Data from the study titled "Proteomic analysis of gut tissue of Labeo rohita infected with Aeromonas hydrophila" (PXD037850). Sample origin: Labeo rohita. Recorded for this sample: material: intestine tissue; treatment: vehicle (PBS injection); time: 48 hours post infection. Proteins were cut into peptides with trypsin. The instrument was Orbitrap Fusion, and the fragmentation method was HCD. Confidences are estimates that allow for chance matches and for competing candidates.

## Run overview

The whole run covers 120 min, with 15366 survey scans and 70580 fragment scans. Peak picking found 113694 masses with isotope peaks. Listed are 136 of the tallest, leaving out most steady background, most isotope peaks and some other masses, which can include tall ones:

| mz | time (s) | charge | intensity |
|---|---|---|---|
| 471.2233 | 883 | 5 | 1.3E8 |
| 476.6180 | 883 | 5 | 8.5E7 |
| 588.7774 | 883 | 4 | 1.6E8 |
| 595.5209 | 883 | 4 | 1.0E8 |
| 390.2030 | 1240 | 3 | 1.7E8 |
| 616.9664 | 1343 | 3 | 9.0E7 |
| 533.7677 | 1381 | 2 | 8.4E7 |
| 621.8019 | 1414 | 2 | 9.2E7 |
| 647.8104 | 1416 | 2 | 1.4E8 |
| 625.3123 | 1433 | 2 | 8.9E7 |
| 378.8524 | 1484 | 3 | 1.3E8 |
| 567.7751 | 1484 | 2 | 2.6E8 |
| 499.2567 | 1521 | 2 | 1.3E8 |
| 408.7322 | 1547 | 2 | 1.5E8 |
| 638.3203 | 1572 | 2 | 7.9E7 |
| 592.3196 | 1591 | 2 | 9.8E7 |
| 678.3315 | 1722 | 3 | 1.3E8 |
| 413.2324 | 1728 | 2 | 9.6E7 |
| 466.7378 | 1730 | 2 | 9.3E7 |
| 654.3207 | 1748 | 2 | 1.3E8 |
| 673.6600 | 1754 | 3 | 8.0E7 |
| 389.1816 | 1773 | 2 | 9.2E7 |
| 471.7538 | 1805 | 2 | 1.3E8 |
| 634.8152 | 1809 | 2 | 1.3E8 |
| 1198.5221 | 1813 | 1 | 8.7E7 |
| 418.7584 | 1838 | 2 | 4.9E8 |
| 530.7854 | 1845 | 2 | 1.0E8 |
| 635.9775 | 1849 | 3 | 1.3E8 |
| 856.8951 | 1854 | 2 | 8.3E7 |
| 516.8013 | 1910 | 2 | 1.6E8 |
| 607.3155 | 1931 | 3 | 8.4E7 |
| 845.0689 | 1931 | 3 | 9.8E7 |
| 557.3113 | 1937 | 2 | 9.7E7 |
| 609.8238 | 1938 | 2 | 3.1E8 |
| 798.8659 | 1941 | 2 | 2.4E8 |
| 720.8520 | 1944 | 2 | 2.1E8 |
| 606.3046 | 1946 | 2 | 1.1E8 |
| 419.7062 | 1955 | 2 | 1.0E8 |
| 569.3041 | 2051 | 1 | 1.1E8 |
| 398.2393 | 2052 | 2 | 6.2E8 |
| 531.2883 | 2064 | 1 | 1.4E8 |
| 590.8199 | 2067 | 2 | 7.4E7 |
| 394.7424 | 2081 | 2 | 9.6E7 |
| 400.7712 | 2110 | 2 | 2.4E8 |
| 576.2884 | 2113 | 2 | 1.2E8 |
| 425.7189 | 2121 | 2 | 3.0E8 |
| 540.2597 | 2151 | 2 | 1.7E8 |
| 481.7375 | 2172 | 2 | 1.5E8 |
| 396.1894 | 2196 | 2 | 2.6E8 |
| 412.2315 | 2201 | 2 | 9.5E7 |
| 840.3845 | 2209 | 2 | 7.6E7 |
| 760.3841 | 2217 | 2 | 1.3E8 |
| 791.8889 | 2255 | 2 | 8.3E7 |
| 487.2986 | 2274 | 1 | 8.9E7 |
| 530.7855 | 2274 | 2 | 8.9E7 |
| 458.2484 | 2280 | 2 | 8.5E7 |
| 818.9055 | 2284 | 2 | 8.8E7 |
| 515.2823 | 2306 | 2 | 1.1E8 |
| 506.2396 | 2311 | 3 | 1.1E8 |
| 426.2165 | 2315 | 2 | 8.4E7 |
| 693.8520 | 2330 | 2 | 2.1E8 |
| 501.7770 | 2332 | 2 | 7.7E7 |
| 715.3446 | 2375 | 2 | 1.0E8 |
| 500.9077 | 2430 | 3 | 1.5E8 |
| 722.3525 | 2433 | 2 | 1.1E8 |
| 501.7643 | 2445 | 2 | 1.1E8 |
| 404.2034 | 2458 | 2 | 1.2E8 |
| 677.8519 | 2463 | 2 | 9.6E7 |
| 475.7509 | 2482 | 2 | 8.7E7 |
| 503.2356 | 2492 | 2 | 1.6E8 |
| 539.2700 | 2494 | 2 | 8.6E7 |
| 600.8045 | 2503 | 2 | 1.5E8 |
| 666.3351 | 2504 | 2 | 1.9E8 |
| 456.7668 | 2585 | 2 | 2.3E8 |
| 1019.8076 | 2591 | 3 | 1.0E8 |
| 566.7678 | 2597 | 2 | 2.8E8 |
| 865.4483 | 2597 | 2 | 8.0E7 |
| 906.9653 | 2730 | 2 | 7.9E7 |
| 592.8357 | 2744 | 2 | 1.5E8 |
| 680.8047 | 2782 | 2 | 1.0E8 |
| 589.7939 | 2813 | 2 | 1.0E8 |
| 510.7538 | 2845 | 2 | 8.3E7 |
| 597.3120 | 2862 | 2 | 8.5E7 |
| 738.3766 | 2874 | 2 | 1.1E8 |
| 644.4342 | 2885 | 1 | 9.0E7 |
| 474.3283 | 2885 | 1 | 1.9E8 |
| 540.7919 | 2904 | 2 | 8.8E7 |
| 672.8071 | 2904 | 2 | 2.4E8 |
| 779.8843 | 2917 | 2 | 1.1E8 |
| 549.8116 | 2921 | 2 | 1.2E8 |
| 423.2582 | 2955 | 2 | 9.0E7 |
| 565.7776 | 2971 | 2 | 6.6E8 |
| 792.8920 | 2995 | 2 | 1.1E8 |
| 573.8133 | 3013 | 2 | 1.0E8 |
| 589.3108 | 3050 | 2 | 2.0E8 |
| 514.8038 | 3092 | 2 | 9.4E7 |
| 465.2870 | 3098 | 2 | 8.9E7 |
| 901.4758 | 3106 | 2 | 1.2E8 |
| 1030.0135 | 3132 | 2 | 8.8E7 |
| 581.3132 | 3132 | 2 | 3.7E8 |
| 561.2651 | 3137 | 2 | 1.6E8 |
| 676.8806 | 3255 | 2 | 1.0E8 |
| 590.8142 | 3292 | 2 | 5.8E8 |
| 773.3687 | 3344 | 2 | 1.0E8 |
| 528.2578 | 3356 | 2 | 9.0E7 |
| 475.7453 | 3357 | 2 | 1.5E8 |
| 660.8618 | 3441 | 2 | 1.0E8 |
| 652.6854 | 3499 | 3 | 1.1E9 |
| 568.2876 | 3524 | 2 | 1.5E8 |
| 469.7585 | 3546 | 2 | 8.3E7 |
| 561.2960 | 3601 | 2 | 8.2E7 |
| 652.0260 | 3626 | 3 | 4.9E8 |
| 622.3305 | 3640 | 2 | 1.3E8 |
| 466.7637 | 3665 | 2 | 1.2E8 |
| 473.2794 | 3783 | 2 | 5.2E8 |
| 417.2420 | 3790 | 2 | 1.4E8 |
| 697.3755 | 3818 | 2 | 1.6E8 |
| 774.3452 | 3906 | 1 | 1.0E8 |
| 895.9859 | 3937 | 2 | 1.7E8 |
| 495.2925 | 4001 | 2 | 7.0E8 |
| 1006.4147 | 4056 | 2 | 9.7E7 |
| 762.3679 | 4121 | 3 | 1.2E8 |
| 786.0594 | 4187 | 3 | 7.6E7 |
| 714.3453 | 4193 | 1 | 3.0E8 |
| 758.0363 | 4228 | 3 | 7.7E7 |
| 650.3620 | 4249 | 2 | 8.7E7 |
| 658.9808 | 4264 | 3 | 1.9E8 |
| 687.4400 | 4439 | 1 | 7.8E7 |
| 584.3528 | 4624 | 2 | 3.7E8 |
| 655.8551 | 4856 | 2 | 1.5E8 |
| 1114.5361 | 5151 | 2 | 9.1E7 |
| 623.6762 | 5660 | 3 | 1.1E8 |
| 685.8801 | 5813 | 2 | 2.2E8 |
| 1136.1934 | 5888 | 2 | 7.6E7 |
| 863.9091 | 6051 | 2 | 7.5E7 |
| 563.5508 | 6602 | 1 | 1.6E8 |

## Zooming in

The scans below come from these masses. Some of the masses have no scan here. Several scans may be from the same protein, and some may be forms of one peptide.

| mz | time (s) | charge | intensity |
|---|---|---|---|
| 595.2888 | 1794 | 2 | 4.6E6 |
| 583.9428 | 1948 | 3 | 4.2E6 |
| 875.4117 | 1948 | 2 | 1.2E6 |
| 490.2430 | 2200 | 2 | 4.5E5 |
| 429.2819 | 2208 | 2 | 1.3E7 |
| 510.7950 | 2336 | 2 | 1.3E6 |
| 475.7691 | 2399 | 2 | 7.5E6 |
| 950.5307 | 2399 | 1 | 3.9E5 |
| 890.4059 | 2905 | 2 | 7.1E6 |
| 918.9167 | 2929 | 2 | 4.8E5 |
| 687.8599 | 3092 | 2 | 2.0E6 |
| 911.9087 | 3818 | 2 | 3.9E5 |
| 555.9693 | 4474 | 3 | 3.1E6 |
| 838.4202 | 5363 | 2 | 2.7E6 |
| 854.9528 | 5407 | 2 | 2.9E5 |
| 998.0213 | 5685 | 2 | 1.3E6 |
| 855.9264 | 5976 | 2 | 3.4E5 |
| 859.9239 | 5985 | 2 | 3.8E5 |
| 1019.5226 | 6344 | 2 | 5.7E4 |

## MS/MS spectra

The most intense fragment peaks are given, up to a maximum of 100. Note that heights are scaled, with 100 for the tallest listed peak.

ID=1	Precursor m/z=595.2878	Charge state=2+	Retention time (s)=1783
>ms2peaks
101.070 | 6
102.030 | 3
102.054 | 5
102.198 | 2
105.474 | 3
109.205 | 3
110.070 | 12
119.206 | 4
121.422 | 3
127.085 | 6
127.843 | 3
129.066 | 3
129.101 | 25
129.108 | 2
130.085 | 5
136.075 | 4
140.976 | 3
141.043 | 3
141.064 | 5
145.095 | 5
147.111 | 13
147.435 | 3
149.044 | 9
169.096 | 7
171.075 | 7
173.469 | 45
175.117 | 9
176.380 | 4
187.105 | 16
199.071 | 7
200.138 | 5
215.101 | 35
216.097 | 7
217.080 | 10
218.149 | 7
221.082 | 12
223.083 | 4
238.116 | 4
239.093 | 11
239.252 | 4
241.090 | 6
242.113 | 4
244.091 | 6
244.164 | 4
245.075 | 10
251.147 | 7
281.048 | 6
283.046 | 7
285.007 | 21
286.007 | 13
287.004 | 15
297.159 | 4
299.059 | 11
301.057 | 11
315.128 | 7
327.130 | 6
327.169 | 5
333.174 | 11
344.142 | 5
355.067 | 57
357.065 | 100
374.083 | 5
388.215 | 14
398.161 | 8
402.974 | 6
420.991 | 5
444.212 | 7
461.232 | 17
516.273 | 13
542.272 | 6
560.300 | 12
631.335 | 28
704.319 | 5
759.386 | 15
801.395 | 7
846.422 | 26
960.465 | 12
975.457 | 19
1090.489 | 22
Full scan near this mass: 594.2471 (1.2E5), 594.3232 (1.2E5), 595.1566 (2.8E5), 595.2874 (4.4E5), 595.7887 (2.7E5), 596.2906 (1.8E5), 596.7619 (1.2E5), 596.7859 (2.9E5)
ID: VDESQAVQDAK, 99%
Fragment annotation: {"Imm-Q": 101.070, "Imm-E": 102.054, "y1-H2O": 129.101, "y1-NH3": 130.085, "y1": 147.111, "a2": 187.105, "y2-H2O": 200.138, "b2": 215.101, "y2": 218.149, "QDA internal": 315.128, "y3": 333.174, "b3": 344.142, "y4": 461.232, "y5": 560.300, "y6": 631.335, "y7": 759.386, "y8": 846.422, "y9": 975.457, "y10": 1090.489}

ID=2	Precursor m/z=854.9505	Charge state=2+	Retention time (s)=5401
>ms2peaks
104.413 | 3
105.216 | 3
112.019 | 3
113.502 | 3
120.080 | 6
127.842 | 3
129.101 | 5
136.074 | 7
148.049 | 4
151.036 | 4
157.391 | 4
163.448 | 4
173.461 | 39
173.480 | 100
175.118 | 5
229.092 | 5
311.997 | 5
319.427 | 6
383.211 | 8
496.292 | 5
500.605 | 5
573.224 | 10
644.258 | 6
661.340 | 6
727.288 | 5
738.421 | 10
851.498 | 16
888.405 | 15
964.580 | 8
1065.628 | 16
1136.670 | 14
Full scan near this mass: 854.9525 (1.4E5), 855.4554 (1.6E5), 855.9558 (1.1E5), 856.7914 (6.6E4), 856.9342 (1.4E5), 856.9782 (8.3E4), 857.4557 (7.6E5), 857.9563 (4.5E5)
ID: (+43.01)-GAGTNEATIIEIIAHR, 85%
Fragment annotation: {"y1": 175.118, "b3": 229.092, "y3": 383.211, "y4": 496.292, "b6": 573.224, "b7": 644.258, "b8-H2O": 727.288, "y6": 738.421, "y7": 851.498, "y8": 964.580, "y9": 1065.628, "y10": 1136.670}

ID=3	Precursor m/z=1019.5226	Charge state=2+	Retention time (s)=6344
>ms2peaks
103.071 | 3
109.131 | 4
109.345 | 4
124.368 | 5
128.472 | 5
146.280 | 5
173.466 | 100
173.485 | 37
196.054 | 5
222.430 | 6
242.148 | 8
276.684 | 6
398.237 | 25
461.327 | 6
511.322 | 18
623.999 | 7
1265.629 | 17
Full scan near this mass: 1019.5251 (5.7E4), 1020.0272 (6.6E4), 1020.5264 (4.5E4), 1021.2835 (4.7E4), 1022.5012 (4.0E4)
ID: (+43.01)-VVVGLMMPAPVYDAYELK, 40%
Fragment annotation: {"b2": 242.148, "b4": 398.237, "b5": 511.322, "y11": 1265.629}

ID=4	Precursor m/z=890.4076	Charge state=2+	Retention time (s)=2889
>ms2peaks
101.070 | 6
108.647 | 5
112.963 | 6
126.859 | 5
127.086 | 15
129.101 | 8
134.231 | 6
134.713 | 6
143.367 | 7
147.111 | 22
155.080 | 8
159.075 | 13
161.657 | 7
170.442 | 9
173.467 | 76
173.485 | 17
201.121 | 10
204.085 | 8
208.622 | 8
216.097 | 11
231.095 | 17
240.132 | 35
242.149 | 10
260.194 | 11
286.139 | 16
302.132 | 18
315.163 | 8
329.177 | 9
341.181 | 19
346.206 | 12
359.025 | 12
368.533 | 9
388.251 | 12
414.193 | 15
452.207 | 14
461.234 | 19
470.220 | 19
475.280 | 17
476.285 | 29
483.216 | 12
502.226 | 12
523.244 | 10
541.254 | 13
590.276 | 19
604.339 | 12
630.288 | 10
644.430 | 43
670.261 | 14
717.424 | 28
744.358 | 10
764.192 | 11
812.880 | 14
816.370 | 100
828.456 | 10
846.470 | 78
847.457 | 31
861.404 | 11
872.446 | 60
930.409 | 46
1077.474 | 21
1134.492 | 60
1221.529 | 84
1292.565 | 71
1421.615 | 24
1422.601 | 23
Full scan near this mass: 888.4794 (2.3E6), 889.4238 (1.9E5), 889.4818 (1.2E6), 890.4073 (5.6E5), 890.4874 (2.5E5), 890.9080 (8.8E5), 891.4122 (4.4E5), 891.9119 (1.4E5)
ID: GTVTEASGFNPEEDAQK, 99%
Fragment annotation: {"Imm-Q": 101.070, "y1-H2O": 129.101, "y1": 147.111, "b2": 159.075, "TV internal": 201.121, "ASG internal": 216.097, "TE internal": 231.095, "b3-H2O": 240.132, "TEA internal": 302.132, "y3-NH3": 329.177, "b4-H2O": 341.181, "y3": 346.206, "y4": 461.234, "b5-H2O": 470.220, "b6-H2O": 541.254, "y5": 590.276, "PEEDAQ internal": 670.261, "y7": 816.370, "y8": 930.409, "y9": 1077.474, "y10": 1134.492, "y11": 1221.529, "y12": 1292.565, "y13": 1421.615}

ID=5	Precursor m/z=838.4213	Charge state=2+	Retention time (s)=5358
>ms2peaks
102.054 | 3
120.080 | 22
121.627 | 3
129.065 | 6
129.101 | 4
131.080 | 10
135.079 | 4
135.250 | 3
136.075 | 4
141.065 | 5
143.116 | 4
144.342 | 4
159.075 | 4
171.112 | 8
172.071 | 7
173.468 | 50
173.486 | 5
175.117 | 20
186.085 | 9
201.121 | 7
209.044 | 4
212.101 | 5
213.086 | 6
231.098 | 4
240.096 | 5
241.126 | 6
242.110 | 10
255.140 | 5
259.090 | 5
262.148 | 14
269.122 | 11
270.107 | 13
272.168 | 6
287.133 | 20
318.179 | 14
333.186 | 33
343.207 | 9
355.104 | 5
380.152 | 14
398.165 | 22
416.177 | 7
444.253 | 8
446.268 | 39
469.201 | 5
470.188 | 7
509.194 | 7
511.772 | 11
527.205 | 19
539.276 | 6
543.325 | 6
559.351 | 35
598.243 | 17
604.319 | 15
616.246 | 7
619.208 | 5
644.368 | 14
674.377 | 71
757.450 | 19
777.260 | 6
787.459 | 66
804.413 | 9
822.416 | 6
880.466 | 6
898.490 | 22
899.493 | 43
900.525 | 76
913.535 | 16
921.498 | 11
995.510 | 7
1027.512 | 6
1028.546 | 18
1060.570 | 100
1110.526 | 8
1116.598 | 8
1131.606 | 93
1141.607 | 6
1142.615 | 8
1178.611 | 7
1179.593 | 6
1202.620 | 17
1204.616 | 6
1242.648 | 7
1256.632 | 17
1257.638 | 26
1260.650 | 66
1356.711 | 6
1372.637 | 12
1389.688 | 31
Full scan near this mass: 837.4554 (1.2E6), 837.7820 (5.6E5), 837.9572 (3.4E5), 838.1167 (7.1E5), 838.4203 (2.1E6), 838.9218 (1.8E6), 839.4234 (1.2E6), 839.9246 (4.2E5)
ID: GAGTEEAC(+57.02)LIDILASR, 99%
Fragment annotation: {"Imm-E": 102.054, "b2": 129.065, "GT-CO internal": 131.080, "GT-H2O internal": 141.065, "GT internal": 159.075, "y1": 175.117, "b3": 186.085, "EE internal": 259.090, "y2": 262.148, "b4-H2O": 269.122, "b4": 287.133, "y3": 333.186, "b5-H2O": 398.165, "b5": 416.177, "y4": 446.268, "b6-H2O": 527.205, "y5": 559.351, "b7-H2O": 598.243, "b7": 616.246, "y6": 674.377, "y7": 787.459, "y9": 1060.570, "y10": 1131.606, "y11-H2O": 1242.648, "y11": 1260.650, "y12": 1389.688}

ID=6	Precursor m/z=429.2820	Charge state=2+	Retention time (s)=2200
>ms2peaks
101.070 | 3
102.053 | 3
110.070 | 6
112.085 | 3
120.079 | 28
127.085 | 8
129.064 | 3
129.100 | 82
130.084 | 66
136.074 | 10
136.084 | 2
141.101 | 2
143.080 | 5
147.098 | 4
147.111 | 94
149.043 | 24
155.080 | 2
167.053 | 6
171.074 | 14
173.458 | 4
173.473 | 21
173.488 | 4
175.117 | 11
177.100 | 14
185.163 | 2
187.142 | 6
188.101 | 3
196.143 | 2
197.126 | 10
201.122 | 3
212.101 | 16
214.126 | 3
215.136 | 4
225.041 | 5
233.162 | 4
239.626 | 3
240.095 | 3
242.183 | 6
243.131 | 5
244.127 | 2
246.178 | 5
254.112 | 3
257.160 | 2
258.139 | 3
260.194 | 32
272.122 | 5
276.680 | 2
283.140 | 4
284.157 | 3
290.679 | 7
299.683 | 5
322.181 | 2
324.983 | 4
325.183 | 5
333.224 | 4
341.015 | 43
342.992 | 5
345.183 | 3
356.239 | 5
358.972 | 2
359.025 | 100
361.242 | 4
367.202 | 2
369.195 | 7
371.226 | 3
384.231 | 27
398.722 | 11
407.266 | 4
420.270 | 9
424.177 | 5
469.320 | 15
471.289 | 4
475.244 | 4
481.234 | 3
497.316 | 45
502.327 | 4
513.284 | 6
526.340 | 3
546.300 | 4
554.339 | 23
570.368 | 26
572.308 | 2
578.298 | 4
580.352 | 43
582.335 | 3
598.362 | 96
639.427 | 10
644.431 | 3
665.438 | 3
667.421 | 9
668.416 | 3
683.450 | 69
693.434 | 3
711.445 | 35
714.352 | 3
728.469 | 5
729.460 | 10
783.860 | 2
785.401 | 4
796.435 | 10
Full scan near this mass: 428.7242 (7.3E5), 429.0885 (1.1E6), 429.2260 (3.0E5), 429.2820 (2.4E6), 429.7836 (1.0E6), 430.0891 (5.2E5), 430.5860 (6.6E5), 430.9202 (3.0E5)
ID: RGLGLTLK, 90%
Fragment annotation: {"Imm-R-NH3": 112.085, "y1-H2O": 129.100, "y1-NH3": 130.084, "y1": 147.111, "LT-CO internal": 187.142, "LT-H2O internal": 197.126, "b2": 214.126, "LT internal": 215.136, "y2-H2O": 242.183, "y2": 260.194, "b6-H2O++": 290.679, "b6++": 299.683, "a4": 356.239, "y3": 361.242, "b4-NH3": 367.202, "b4": 384.231, "parent-H2O++": 420.270, "a5": 469.320, "b5": 497.316, "a6": 570.368, "b6-H2O": 580.352, "b6": 598.362, "y6": 644.431, "a7": 683.450, "b7-H2O": 693.434, "b7": 711.445}

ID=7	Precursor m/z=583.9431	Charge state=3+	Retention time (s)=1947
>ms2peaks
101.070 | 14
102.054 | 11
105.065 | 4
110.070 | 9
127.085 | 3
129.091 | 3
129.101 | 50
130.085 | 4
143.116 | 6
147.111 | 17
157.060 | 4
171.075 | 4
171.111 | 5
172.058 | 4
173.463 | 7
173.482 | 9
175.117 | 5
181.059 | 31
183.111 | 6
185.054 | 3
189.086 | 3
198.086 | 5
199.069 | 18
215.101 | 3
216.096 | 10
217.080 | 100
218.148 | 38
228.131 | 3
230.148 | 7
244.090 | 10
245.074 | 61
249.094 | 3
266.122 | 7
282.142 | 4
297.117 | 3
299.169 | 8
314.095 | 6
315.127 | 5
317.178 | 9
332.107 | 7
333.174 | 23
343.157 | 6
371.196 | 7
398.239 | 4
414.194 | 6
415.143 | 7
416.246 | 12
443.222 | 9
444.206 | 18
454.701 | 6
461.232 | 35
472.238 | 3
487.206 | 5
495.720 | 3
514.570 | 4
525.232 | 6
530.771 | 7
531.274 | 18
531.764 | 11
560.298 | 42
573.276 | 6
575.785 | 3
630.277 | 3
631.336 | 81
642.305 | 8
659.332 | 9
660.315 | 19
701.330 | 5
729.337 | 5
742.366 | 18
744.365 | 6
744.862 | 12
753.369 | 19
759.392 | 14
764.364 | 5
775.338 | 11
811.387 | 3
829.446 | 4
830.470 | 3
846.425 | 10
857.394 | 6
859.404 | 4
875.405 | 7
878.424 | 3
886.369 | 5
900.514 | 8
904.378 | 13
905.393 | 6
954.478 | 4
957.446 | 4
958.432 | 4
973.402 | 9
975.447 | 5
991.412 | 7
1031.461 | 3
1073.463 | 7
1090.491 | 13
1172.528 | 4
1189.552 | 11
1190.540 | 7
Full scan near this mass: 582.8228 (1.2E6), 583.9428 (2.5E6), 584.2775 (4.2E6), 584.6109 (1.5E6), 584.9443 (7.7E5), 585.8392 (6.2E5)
Compared with scan 1, this peptide measures about 560.25 Da heavier. Shared peaks include scan 1's y2, y3, y4, y5, y6, y7, y8 and y10. Moved by the same mass: scan 1's b2 to 775.338 (b7 here), b3 to 904.378 (b8 here).
ID: DESTKVDESQAVQDAK, 99%
Fragment annotation: {"Imm-Q": 101.070, "Imm-E": 102.054, "y1-H2O": 129.101, "y1-NH3": 130.085, "AV-CO internal": 143.116, "y1": 147.111, "ST-H2O internal": 171.075, "AV internal": 171.111, "ST internal": 189.086, "SQ-H2O internal": 198.086, "VD internal": 215.101, "SQ internal": 216.096, "a2": 217.080, "y2": 218.148, "VQ internal": 228.131, "TK internal": 230.148, "QD internal": 244.090, "b2": 245.074, "QAV internal": 299.169, "b3-H2O": 314.095, "QDA internal": 315.127, "STK internal": 317.178, "b3": 332.107, "y3": 333.174, "VQD internal": 343.157, "y7-H2O++": 371.196, "AVQD internal": 414.194, "b4-H2O": 415.143, "STKV internal": 416.246, "y4-H2O": 443.222, "y4-NH3": 444.206, "y4": 461.232, "KVDE internal": 472.238, "b9-H2O++": 487.206, "y5": 560.298, "y6": 631.336, "b6-H2O": 642.305, "y12++": 659.332, "b6": 660.315, "y7-NH3": 742.366, "y14-H2O++": 744.365, "y14-NH3++": 744.862, "y14++": 753.369, "y7": 759.392, "b7": 775.338, "y8": 846.425, "parent++": 875.405, "b8-H2O": 886.369, "b8": 904.378, "y9-H2O": 957.446, "y9-NH3": 958.432, "b9-H2O": 973.402, "b9": 991.412, "y10-NH3": 1073.463, "y10": 1090.491, "y11-NH3": 1172.528, "y11": 1189.552}

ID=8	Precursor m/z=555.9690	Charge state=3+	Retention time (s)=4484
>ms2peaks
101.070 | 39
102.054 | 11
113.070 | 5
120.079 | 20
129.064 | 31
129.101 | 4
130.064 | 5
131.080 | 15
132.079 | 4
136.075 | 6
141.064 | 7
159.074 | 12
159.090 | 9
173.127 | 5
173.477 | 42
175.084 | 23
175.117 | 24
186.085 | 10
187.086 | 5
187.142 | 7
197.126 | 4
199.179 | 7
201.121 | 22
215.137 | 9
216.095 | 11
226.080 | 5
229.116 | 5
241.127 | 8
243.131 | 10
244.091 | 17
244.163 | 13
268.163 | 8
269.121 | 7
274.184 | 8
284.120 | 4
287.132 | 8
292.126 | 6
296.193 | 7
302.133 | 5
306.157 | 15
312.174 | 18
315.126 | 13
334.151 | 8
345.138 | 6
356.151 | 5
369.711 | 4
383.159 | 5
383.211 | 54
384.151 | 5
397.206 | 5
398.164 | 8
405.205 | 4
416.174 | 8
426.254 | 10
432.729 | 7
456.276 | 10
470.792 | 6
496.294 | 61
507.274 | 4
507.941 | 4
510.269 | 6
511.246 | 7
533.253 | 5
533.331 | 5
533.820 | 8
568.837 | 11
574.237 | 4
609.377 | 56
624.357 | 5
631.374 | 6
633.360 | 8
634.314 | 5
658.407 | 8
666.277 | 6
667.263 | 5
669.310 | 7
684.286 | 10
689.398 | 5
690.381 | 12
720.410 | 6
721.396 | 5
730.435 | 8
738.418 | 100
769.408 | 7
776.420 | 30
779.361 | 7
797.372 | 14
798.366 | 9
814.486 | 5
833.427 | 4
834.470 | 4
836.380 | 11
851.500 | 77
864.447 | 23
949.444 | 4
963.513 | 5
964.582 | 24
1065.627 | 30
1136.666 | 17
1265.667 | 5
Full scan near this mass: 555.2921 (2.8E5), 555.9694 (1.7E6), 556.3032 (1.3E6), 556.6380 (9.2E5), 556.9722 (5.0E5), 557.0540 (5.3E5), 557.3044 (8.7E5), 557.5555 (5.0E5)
Against scan 2, the neutral mass is about 43.00 Da lighter. Shared peaks include that scan's y1, y3, y4, y6, y7, y8, y9 and y10. Shifted by that mass: scan 2's b3 to 186.085.
ID: GAGTNEATIIEIIAHR, 99%
Fragment annotation: {"a2": 101.070, "Imm-E": 102.054, "b2": 129.064, "GT-CO internal": 131.080, "GT-H2O internal": 141.064, "GT internal": 159.074, "y1": 175.117, "b3": 186.085, "TI-CO internal": 187.142, "TI-H2O internal": 197.126, "TI internal": 215.137, "TN internal": 216.095, "NE-H2O internal": 226.080, "IE internal": 243.131, "NE internal": 244.091, "b4-H2O": 269.121, "EAT-H2O internal": 284.120, "b4": 287.132, "EAT internal": 302.133, "y2": 312.174, "NEA internal": 315.126, "TNE internal": 345.138, "y6++": 369.711, "b5-H2O": 383.159, "y3": 383.211, "b5-NH3": 384.151, "TNEA internal": 416.174, "y7++": 426.254, "y4": 496.294, "y10++": 568.837, "y5": 609.377, "y11-H2O++": 624.357, "y11++": 633.360, "b8-H2O": 684.286, "y12++": 690.381, "y6-H2O": 720.410, "y6-NH3": 721.396, "y6": 738.418, "y14++": 769.408, "b9-H2O": 797.372, "y7-NH3": 834.470, "y7": 851.500, "y8": 964.582, "y9": 1065.627, "y10": 1136.666, "b13-H2O": 1265.667}

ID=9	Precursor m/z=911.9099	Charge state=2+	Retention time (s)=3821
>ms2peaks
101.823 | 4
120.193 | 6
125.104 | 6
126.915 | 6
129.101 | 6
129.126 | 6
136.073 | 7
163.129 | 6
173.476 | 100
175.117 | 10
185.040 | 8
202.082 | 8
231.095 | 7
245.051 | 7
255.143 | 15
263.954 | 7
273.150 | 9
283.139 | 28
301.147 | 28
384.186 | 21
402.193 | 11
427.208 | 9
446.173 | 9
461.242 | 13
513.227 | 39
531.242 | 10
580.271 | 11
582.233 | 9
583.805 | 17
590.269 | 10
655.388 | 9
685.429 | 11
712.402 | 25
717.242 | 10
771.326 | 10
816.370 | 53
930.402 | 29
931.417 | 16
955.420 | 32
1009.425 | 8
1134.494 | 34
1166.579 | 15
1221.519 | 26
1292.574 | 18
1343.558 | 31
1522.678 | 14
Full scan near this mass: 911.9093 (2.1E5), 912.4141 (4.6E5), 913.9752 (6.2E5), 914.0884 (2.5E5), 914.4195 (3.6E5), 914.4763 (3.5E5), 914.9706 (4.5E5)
Compared with scan 4, the neutral mass is about 43.00 Da heavier. The peaks in common include that scan's y4, y5, y7, y8, y10, y11 and y12. Moved by the same mass: scan 4's b2 to 202.082.
ID: (+43.01)-GTVTEASGFNPEEDAQK, 85%
Fragment annotation: {"y1-H2O": 129.101, "b2": 202.082, "TE internal": 231.095, "a3": 273.150, "b3-H2O": 283.139, "b3": 301.147, "b4-H2O": 384.186, "b4": 402.193, "y4": 461.242, "b5-H2O": 513.227, "b5": 531.242, "y5": 590.269, "y7": 816.370, "y8": 930.402, "y10": 1134.494, "y11": 1221.519, "y12": 1292.574, "y14": 1522.678}

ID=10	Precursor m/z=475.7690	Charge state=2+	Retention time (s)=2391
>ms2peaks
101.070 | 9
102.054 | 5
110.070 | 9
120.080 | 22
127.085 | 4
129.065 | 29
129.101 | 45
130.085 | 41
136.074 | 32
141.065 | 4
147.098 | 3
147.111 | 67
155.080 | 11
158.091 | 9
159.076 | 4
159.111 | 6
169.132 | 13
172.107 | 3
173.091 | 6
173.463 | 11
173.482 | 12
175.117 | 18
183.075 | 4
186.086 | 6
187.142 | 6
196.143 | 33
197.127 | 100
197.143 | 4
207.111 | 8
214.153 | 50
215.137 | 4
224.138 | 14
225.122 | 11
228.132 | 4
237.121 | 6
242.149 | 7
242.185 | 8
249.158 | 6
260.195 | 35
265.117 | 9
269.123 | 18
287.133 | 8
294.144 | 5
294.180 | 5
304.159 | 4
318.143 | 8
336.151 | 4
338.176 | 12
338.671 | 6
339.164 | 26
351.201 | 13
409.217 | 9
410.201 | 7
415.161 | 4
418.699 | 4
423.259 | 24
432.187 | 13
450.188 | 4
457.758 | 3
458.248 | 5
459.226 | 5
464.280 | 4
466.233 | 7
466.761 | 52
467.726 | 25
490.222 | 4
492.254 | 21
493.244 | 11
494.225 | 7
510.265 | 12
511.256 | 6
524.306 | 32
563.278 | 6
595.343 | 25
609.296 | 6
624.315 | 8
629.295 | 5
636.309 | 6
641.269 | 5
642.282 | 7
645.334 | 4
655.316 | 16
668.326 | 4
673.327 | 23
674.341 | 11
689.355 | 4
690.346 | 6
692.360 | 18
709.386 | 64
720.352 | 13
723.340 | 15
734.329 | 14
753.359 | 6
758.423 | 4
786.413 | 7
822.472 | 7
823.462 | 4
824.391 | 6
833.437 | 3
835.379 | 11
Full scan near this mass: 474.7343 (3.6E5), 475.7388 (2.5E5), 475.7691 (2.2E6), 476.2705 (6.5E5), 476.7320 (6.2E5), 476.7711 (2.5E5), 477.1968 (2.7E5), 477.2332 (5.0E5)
ID: QINATYLK, 99%
Fragment annotation: {"a1": 101.070, "y1-H2O": 129.101, "y1-NH3": 130.085, "Imm-Y": 136.074, "y1": 147.111, "AT-H2O internal": 155.080, "NA-CO internal": 158.091, "AT internal": 173.091, "NA internal": 186.086, "a2": 214.153, "b2-H2O": 224.138, "b2-NH3": 225.122, "IN internal": 228.132, "TY-CO internal": 237.121, "b2": 242.149, "y2-H2O": 242.185, "y2": 260.195, "TY internal": 265.117, "NAT-H2O internal": 269.123, "NAT internal": 287.133, "b3-NH3": 339.164, "b4-H2O": 409.217, "b4-NH3": 410.201, "y3": 423.259, "parent-H2O++": 466.761, "b5-H2O": 510.265, "y4": 524.306, "y5": 595.343, "b6-H2O": 673.327, "y6-NH3": 692.360, "y6": 709.386, "b7-H2O": 786.413, "y7": 822.472}

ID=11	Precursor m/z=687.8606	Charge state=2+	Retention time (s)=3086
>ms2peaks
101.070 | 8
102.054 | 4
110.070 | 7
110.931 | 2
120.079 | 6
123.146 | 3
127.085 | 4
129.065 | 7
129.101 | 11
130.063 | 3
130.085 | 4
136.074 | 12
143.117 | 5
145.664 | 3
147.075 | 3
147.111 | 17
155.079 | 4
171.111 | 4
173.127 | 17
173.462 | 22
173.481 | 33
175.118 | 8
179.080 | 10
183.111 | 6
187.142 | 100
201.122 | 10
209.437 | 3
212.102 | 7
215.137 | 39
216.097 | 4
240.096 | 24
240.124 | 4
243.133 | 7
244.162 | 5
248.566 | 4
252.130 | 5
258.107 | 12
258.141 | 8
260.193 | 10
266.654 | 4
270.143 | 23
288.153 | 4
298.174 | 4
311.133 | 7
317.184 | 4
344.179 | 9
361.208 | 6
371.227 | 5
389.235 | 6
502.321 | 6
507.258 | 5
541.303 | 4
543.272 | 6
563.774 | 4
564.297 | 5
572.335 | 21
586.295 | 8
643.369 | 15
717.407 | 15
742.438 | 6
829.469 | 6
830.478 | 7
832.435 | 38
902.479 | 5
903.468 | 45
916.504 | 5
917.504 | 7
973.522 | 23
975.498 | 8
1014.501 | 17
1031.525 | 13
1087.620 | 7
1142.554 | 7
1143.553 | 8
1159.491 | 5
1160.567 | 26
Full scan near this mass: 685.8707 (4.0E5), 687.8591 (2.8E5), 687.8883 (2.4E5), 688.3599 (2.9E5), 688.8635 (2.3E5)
ID: TLEQAAGEDVTLK, 99%
Fragment annotation: {"Imm-Q": 101.070, "Imm-E": 102.054, "AG internal": 129.065, "y1-H2O": 129.101, "y1-NH3": 130.085, "y1": 147.111, "VT-CO internal": 173.127, "VT-H2O internal": 183.111, "a2": 187.142, "VT internal": 201.122, "b2": 215.137, "EQ-H2O internal": 240.096, "LE internal": 243.133, "EQ internal": 258.107, "y2": 260.193, "b3": 344.179, "y10-H2O++": 507.258, "b5": 543.272, "y8": 832.435, "y9": 903.468, "y10-NH3": 1014.501, "y10": 1031.525, "y11-H2O": 1142.554, "y11-H2O M+1": 1143.553, "y11": 1160.567}

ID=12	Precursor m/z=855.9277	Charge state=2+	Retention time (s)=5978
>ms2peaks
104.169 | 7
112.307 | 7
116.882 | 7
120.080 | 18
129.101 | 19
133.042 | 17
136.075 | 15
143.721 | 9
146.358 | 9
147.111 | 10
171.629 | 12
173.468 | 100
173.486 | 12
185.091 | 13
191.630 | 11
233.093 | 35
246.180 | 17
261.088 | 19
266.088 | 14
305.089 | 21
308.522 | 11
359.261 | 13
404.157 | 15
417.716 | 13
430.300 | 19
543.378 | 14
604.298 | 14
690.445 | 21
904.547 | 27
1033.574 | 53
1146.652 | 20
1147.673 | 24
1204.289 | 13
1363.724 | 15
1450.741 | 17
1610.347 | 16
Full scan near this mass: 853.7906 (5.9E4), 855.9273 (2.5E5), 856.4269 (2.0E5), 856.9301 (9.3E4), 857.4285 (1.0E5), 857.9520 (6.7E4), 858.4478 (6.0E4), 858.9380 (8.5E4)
ID: EMSGC(+57.02)LEDVFLAIVK, 99%
Fragment annotation: {"Imm-F": 120.080, "y1-H2O": 129.101, "Imm-C(cam)": 133.042, "y1": 147.111, "a2": 233.093, "y2": 246.180, "b2": 261.088, "SGC(+57.02) internal": 305.089, "y3": 359.261, "y4": 430.300, "y5": 543.378, "y6": 690.445, "y8": 904.547, "y9": 1033.574, "y10": 1146.652, "y12": 1363.724, "y13": 1450.741}

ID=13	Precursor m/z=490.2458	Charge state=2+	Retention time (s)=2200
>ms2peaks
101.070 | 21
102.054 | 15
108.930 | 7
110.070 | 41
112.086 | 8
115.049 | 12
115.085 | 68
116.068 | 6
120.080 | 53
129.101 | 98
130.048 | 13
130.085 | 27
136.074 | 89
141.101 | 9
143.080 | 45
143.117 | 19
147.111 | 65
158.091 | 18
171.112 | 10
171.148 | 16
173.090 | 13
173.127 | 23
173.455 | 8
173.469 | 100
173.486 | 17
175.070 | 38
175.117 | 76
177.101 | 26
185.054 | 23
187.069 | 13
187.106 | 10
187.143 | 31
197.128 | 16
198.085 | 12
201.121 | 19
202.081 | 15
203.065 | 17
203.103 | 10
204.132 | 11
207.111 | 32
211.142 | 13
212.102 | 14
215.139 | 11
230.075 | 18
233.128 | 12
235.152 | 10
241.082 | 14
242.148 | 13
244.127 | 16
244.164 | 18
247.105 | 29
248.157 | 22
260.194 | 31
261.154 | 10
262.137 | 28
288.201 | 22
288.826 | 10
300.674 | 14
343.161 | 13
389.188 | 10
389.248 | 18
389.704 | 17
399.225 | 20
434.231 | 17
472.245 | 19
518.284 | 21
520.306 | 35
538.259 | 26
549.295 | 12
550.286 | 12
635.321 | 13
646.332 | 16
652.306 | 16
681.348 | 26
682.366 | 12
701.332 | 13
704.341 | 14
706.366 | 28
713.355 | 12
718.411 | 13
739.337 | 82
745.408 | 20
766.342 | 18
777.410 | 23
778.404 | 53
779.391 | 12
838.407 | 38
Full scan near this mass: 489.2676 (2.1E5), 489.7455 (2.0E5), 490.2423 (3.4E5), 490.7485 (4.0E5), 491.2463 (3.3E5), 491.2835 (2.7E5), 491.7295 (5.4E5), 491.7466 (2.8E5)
ID: SNPYETIR, 99%
Fragment annotation: {"Imm-E": 102.054, "Imm-R-NH3": 112.086, "Imm-Y": 136.074, "y1-NH3": 158.091, "y1": 175.117, "b2-NH3": 185.054, "b2": 202.081, "y2": 288.201, "y3": 389.248, "y6++": 389.704, "y4": 518.284, "y5": 681.348, "y6": 778.404}

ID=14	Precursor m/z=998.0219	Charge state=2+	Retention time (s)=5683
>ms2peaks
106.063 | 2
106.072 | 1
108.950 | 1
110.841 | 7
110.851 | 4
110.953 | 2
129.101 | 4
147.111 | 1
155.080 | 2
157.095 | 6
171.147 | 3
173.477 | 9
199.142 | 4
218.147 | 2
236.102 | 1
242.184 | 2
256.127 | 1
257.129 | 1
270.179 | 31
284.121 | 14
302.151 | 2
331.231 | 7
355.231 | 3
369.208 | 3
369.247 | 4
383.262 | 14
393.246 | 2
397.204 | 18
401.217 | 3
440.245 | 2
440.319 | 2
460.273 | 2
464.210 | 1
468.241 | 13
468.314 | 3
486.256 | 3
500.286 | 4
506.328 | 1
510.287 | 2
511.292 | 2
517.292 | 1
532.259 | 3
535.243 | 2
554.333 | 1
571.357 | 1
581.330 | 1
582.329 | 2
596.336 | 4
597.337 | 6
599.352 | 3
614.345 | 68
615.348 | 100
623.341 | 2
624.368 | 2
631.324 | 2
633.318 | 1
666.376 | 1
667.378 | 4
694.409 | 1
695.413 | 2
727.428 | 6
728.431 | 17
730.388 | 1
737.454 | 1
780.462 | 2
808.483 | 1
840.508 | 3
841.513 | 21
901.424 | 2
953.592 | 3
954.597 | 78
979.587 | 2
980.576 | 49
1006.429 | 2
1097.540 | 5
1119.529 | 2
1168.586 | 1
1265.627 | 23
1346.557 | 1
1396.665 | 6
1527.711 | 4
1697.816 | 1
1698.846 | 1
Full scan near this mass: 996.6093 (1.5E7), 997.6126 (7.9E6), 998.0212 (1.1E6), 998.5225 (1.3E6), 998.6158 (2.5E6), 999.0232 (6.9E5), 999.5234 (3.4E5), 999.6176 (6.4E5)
ID: VVVGLMMPAPVYDAYELK, 90%
Fragment annotation: {"y1-H2O": 129.101, "y1": 147.111, "a2": 171.147, "b2": 199.142, "y2-H2O": 242.184, "b4": 355.231, "a5": 440.319, "b5": 468.314, "a6": 571.357, "b6": 599.352, "y5": 623.341, "y11++": 633.318, "b7": 730.388, "y7": 901.424, "y9": 1097.540, "y10": 1168.586, "y11": 1265.627, "y12": 1396.665, "y13": 1527.711, "y15": 1697.816}

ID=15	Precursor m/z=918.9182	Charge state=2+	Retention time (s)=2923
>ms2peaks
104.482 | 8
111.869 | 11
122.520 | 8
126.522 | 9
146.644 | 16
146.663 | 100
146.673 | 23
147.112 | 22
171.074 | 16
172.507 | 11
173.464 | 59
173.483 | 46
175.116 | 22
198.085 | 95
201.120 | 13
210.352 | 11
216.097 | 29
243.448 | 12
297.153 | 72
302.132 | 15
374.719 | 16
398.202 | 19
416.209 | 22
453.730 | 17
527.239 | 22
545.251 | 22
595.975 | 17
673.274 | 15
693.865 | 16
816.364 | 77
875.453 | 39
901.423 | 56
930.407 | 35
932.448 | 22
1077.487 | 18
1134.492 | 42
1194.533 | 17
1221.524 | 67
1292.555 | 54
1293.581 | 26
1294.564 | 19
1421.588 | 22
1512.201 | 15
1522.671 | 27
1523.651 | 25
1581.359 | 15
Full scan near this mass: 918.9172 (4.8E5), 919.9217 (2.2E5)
Against scan 4, this peptide measures about 57.02 Da heavier. Recurring here: that scan's y1, y7, y8, y9, y10, y11, y12 and y13. Shifted by that mass: scan 4's b2 to 216.097.
ID: (+57.02)-GTVTEASGFNPEEDAQK, 60%
Fragment annotation: {"y1": 147.112, "b2-H2O": 198.085, "TV internal": 201.120, "b2": 216.097, "b3-H2O": 297.153, "TEA internal": 302.132, "b4-H2O": 398.202, "b4": 416.209, "b5-H2O": 527.239, "b5": 545.251, "y7": 816.364, "y8": 930.407, "y9": 1077.487, "y10": 1134.492, "y11": 1221.524, "y12": 1292.555, "y13": 1421.588}

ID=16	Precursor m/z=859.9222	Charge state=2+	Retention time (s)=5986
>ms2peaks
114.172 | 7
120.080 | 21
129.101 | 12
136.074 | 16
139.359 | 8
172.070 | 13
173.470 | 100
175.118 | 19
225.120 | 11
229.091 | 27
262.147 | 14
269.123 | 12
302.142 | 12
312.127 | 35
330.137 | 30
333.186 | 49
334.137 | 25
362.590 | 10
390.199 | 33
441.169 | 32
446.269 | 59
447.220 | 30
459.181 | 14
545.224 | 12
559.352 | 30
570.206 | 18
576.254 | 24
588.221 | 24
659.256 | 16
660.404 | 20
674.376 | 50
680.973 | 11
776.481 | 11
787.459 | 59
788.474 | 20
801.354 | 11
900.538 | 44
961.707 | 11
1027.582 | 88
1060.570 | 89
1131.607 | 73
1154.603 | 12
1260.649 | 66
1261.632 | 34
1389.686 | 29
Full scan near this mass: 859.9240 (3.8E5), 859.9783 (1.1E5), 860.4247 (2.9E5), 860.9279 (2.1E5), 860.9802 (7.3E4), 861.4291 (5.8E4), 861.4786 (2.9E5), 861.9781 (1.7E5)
Against scan 5, this peptide measures about 43.00 Da heavier. Shared peaks include that scan's y4, y5, y6, y7, y9, y10, y11 and y12. Shifted by that mass: scan 5's b2 to 172.070, b3 to 229.091, b4 to 330.137, b5 to 459.181, b7 to 659.256.
ID: (+43.01)-GAGTEEAC(+57.02)LIDILASR, 85%
Fragment annotation: {"b2": 172.070, "y1": 175.118, "b3": 229.091, "y2": 262.147, "a4": 302.142, "b4-H2O": 312.127, "b4": 330.137, "y3": 333.186, "b5-H2O": 441.169, "y4": 446.269, "b5": 459.181, "y5": 559.352, "b6-H2O": 570.206, "b6": 588.221, "b7": 659.256, "y6": 674.376, "y7": 787.459, "y8": 900.538, "y9": 1060.570, "y10": 1131.607, "y11": 1260.649, "y12": 1389.686}

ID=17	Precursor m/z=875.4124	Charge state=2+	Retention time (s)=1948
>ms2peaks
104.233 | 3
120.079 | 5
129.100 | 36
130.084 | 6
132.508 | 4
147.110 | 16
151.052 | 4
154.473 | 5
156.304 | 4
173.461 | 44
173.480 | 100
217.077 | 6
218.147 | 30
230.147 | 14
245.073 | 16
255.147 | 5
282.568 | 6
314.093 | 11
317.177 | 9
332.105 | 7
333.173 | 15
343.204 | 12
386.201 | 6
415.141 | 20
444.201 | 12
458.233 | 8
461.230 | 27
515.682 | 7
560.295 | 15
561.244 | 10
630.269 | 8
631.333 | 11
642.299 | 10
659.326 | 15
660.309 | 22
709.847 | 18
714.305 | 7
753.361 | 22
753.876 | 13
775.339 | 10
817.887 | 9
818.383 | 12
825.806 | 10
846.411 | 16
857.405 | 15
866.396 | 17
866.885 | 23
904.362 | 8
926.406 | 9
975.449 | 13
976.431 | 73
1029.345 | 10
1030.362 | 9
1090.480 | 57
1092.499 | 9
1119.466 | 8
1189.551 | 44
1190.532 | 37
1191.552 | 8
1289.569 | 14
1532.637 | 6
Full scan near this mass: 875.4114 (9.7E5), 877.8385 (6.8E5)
The same neutral mass as scan 7, at another charge and at about the same time. The peaks in common include that scan's y3, y4, y5, y6, y10, y11, y12++ and y14++.
ID: DESTKVDESQAVQDAK, 99%
Fragment annotation: {"y1-H2O": 129.100, "y1-NH3": 130.084, "y1": 147.110, "a2": 217.077, "y2": 218.147, "TK internal": 230.147, "b2": 245.073, "b3-H2O": 314.093, "STK internal": 317.177, "b3": 332.105, "y3": 333.173, "SQAV internal": 386.201, "b4-H2O": 415.141, "y4-NH3": 444.201, "y4": 461.230, "y5": 560.295, "b5": 561.244, "y6": 631.333, "b6-H2O": 642.299, "y12++": 659.326, "b6": 660.309, "y13++": 709.847, "y14++": 753.361, "b7": 775.339, "y15++": 817.887, "y15++ M+1": 818.383, "parent-H2O++": 866.396, "parent-NH3++": 866.885, "y10": 1090.480, "b10": 1119.466, "y11": 1189.551, "b12": 1289.569, "b14": 1532.637}

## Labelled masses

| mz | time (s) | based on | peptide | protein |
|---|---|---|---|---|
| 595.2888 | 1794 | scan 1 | VDESQAVQDAK | Annexin (A0A498M537) |
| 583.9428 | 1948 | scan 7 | DESTKVDESQAVQDAK | Annexin (A0A498M537) |
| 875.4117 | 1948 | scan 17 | DESTKVDESQAVQDAK | Annexin (A0A498M537) |
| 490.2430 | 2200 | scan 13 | SNPYETIR | Cap-specific mRNA (nucleoside-2'-O-)-methyltransferase 1 (A0ABQ8LIR1) |
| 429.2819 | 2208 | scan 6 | RGLGLTLK | Cap-specific mRNA (nucleoside-2'-O-)-methyltransferase 1 (A0ABQ8LIR1) |
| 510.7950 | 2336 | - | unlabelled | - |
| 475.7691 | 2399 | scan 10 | QINATYLK | Annexin (A0A498M537) |
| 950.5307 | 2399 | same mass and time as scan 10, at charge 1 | QINATYLK | Annexin (A0A498M537) |
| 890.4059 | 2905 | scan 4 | GTVTEASGFNPEEDAQK | Annexin (A0A498M537) |
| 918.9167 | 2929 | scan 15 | (+57.02)-GTVTEASGFNPEEDAQK (uncertain) | Annexin (A0A498M537), if the peptide is right |
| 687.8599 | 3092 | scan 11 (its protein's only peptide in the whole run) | TLEQAAGEDVTLK | Methenyltetrahydrofolate synthase domain-containing protein (A0A498N7W0) (rests on one peptide) |
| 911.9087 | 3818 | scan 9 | (+43.01)-GTVTEASGFNPEEDAQK | Annexin (A0A498M537) |
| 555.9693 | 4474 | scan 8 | GAGTNEATIIEIIAHR | Annexin (A0A498M537) |
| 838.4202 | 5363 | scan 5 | GAGTEEAC(+57.02)LIDILASR | Annexin (A0A498M537) |
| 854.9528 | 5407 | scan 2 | (+43.01)-GAGTNEATIIEIIAHR | Annexin (A0A498M537) |
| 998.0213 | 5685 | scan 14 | VVVGLMMPAPVYDAYELK | Annexin (A0A498M537) |
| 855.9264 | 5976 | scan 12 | EMSGC(+57.02)LEDVFLAIVK | Annexin (A0A498M537) |
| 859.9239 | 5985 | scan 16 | (+43.01)-GAGTEEAC(+57.02)LIDILASR | Annexin (A0A498M537) |
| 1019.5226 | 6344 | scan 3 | (+43.01)-VVVGLMMPAPVYDAYELK (only a guess) | Annexin (A0A498M537), if the peptide is right |

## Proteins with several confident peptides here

- Scans 1, 2, 4, 5, 7, 8, 9, 10, 12, 14, 16 and 17: 8 peptides of Annexin (ROHU_022198, A0A498M537). These scans cover residues 8-24, 31-46, 81-98, 103-118, 125-132, 163-178 and 229-243 of its 321 residues. Scans 3 and 15 may belong here too.
- Scans 6 and 13: 2 peptides of Cap-specific mRNA (nucleoside-2'-O-)-methyltransferase 1 (H4Q32_015531, A0ABQ8LIR1). These scans cover residues 125-132 and 196-203 of its 730 residues.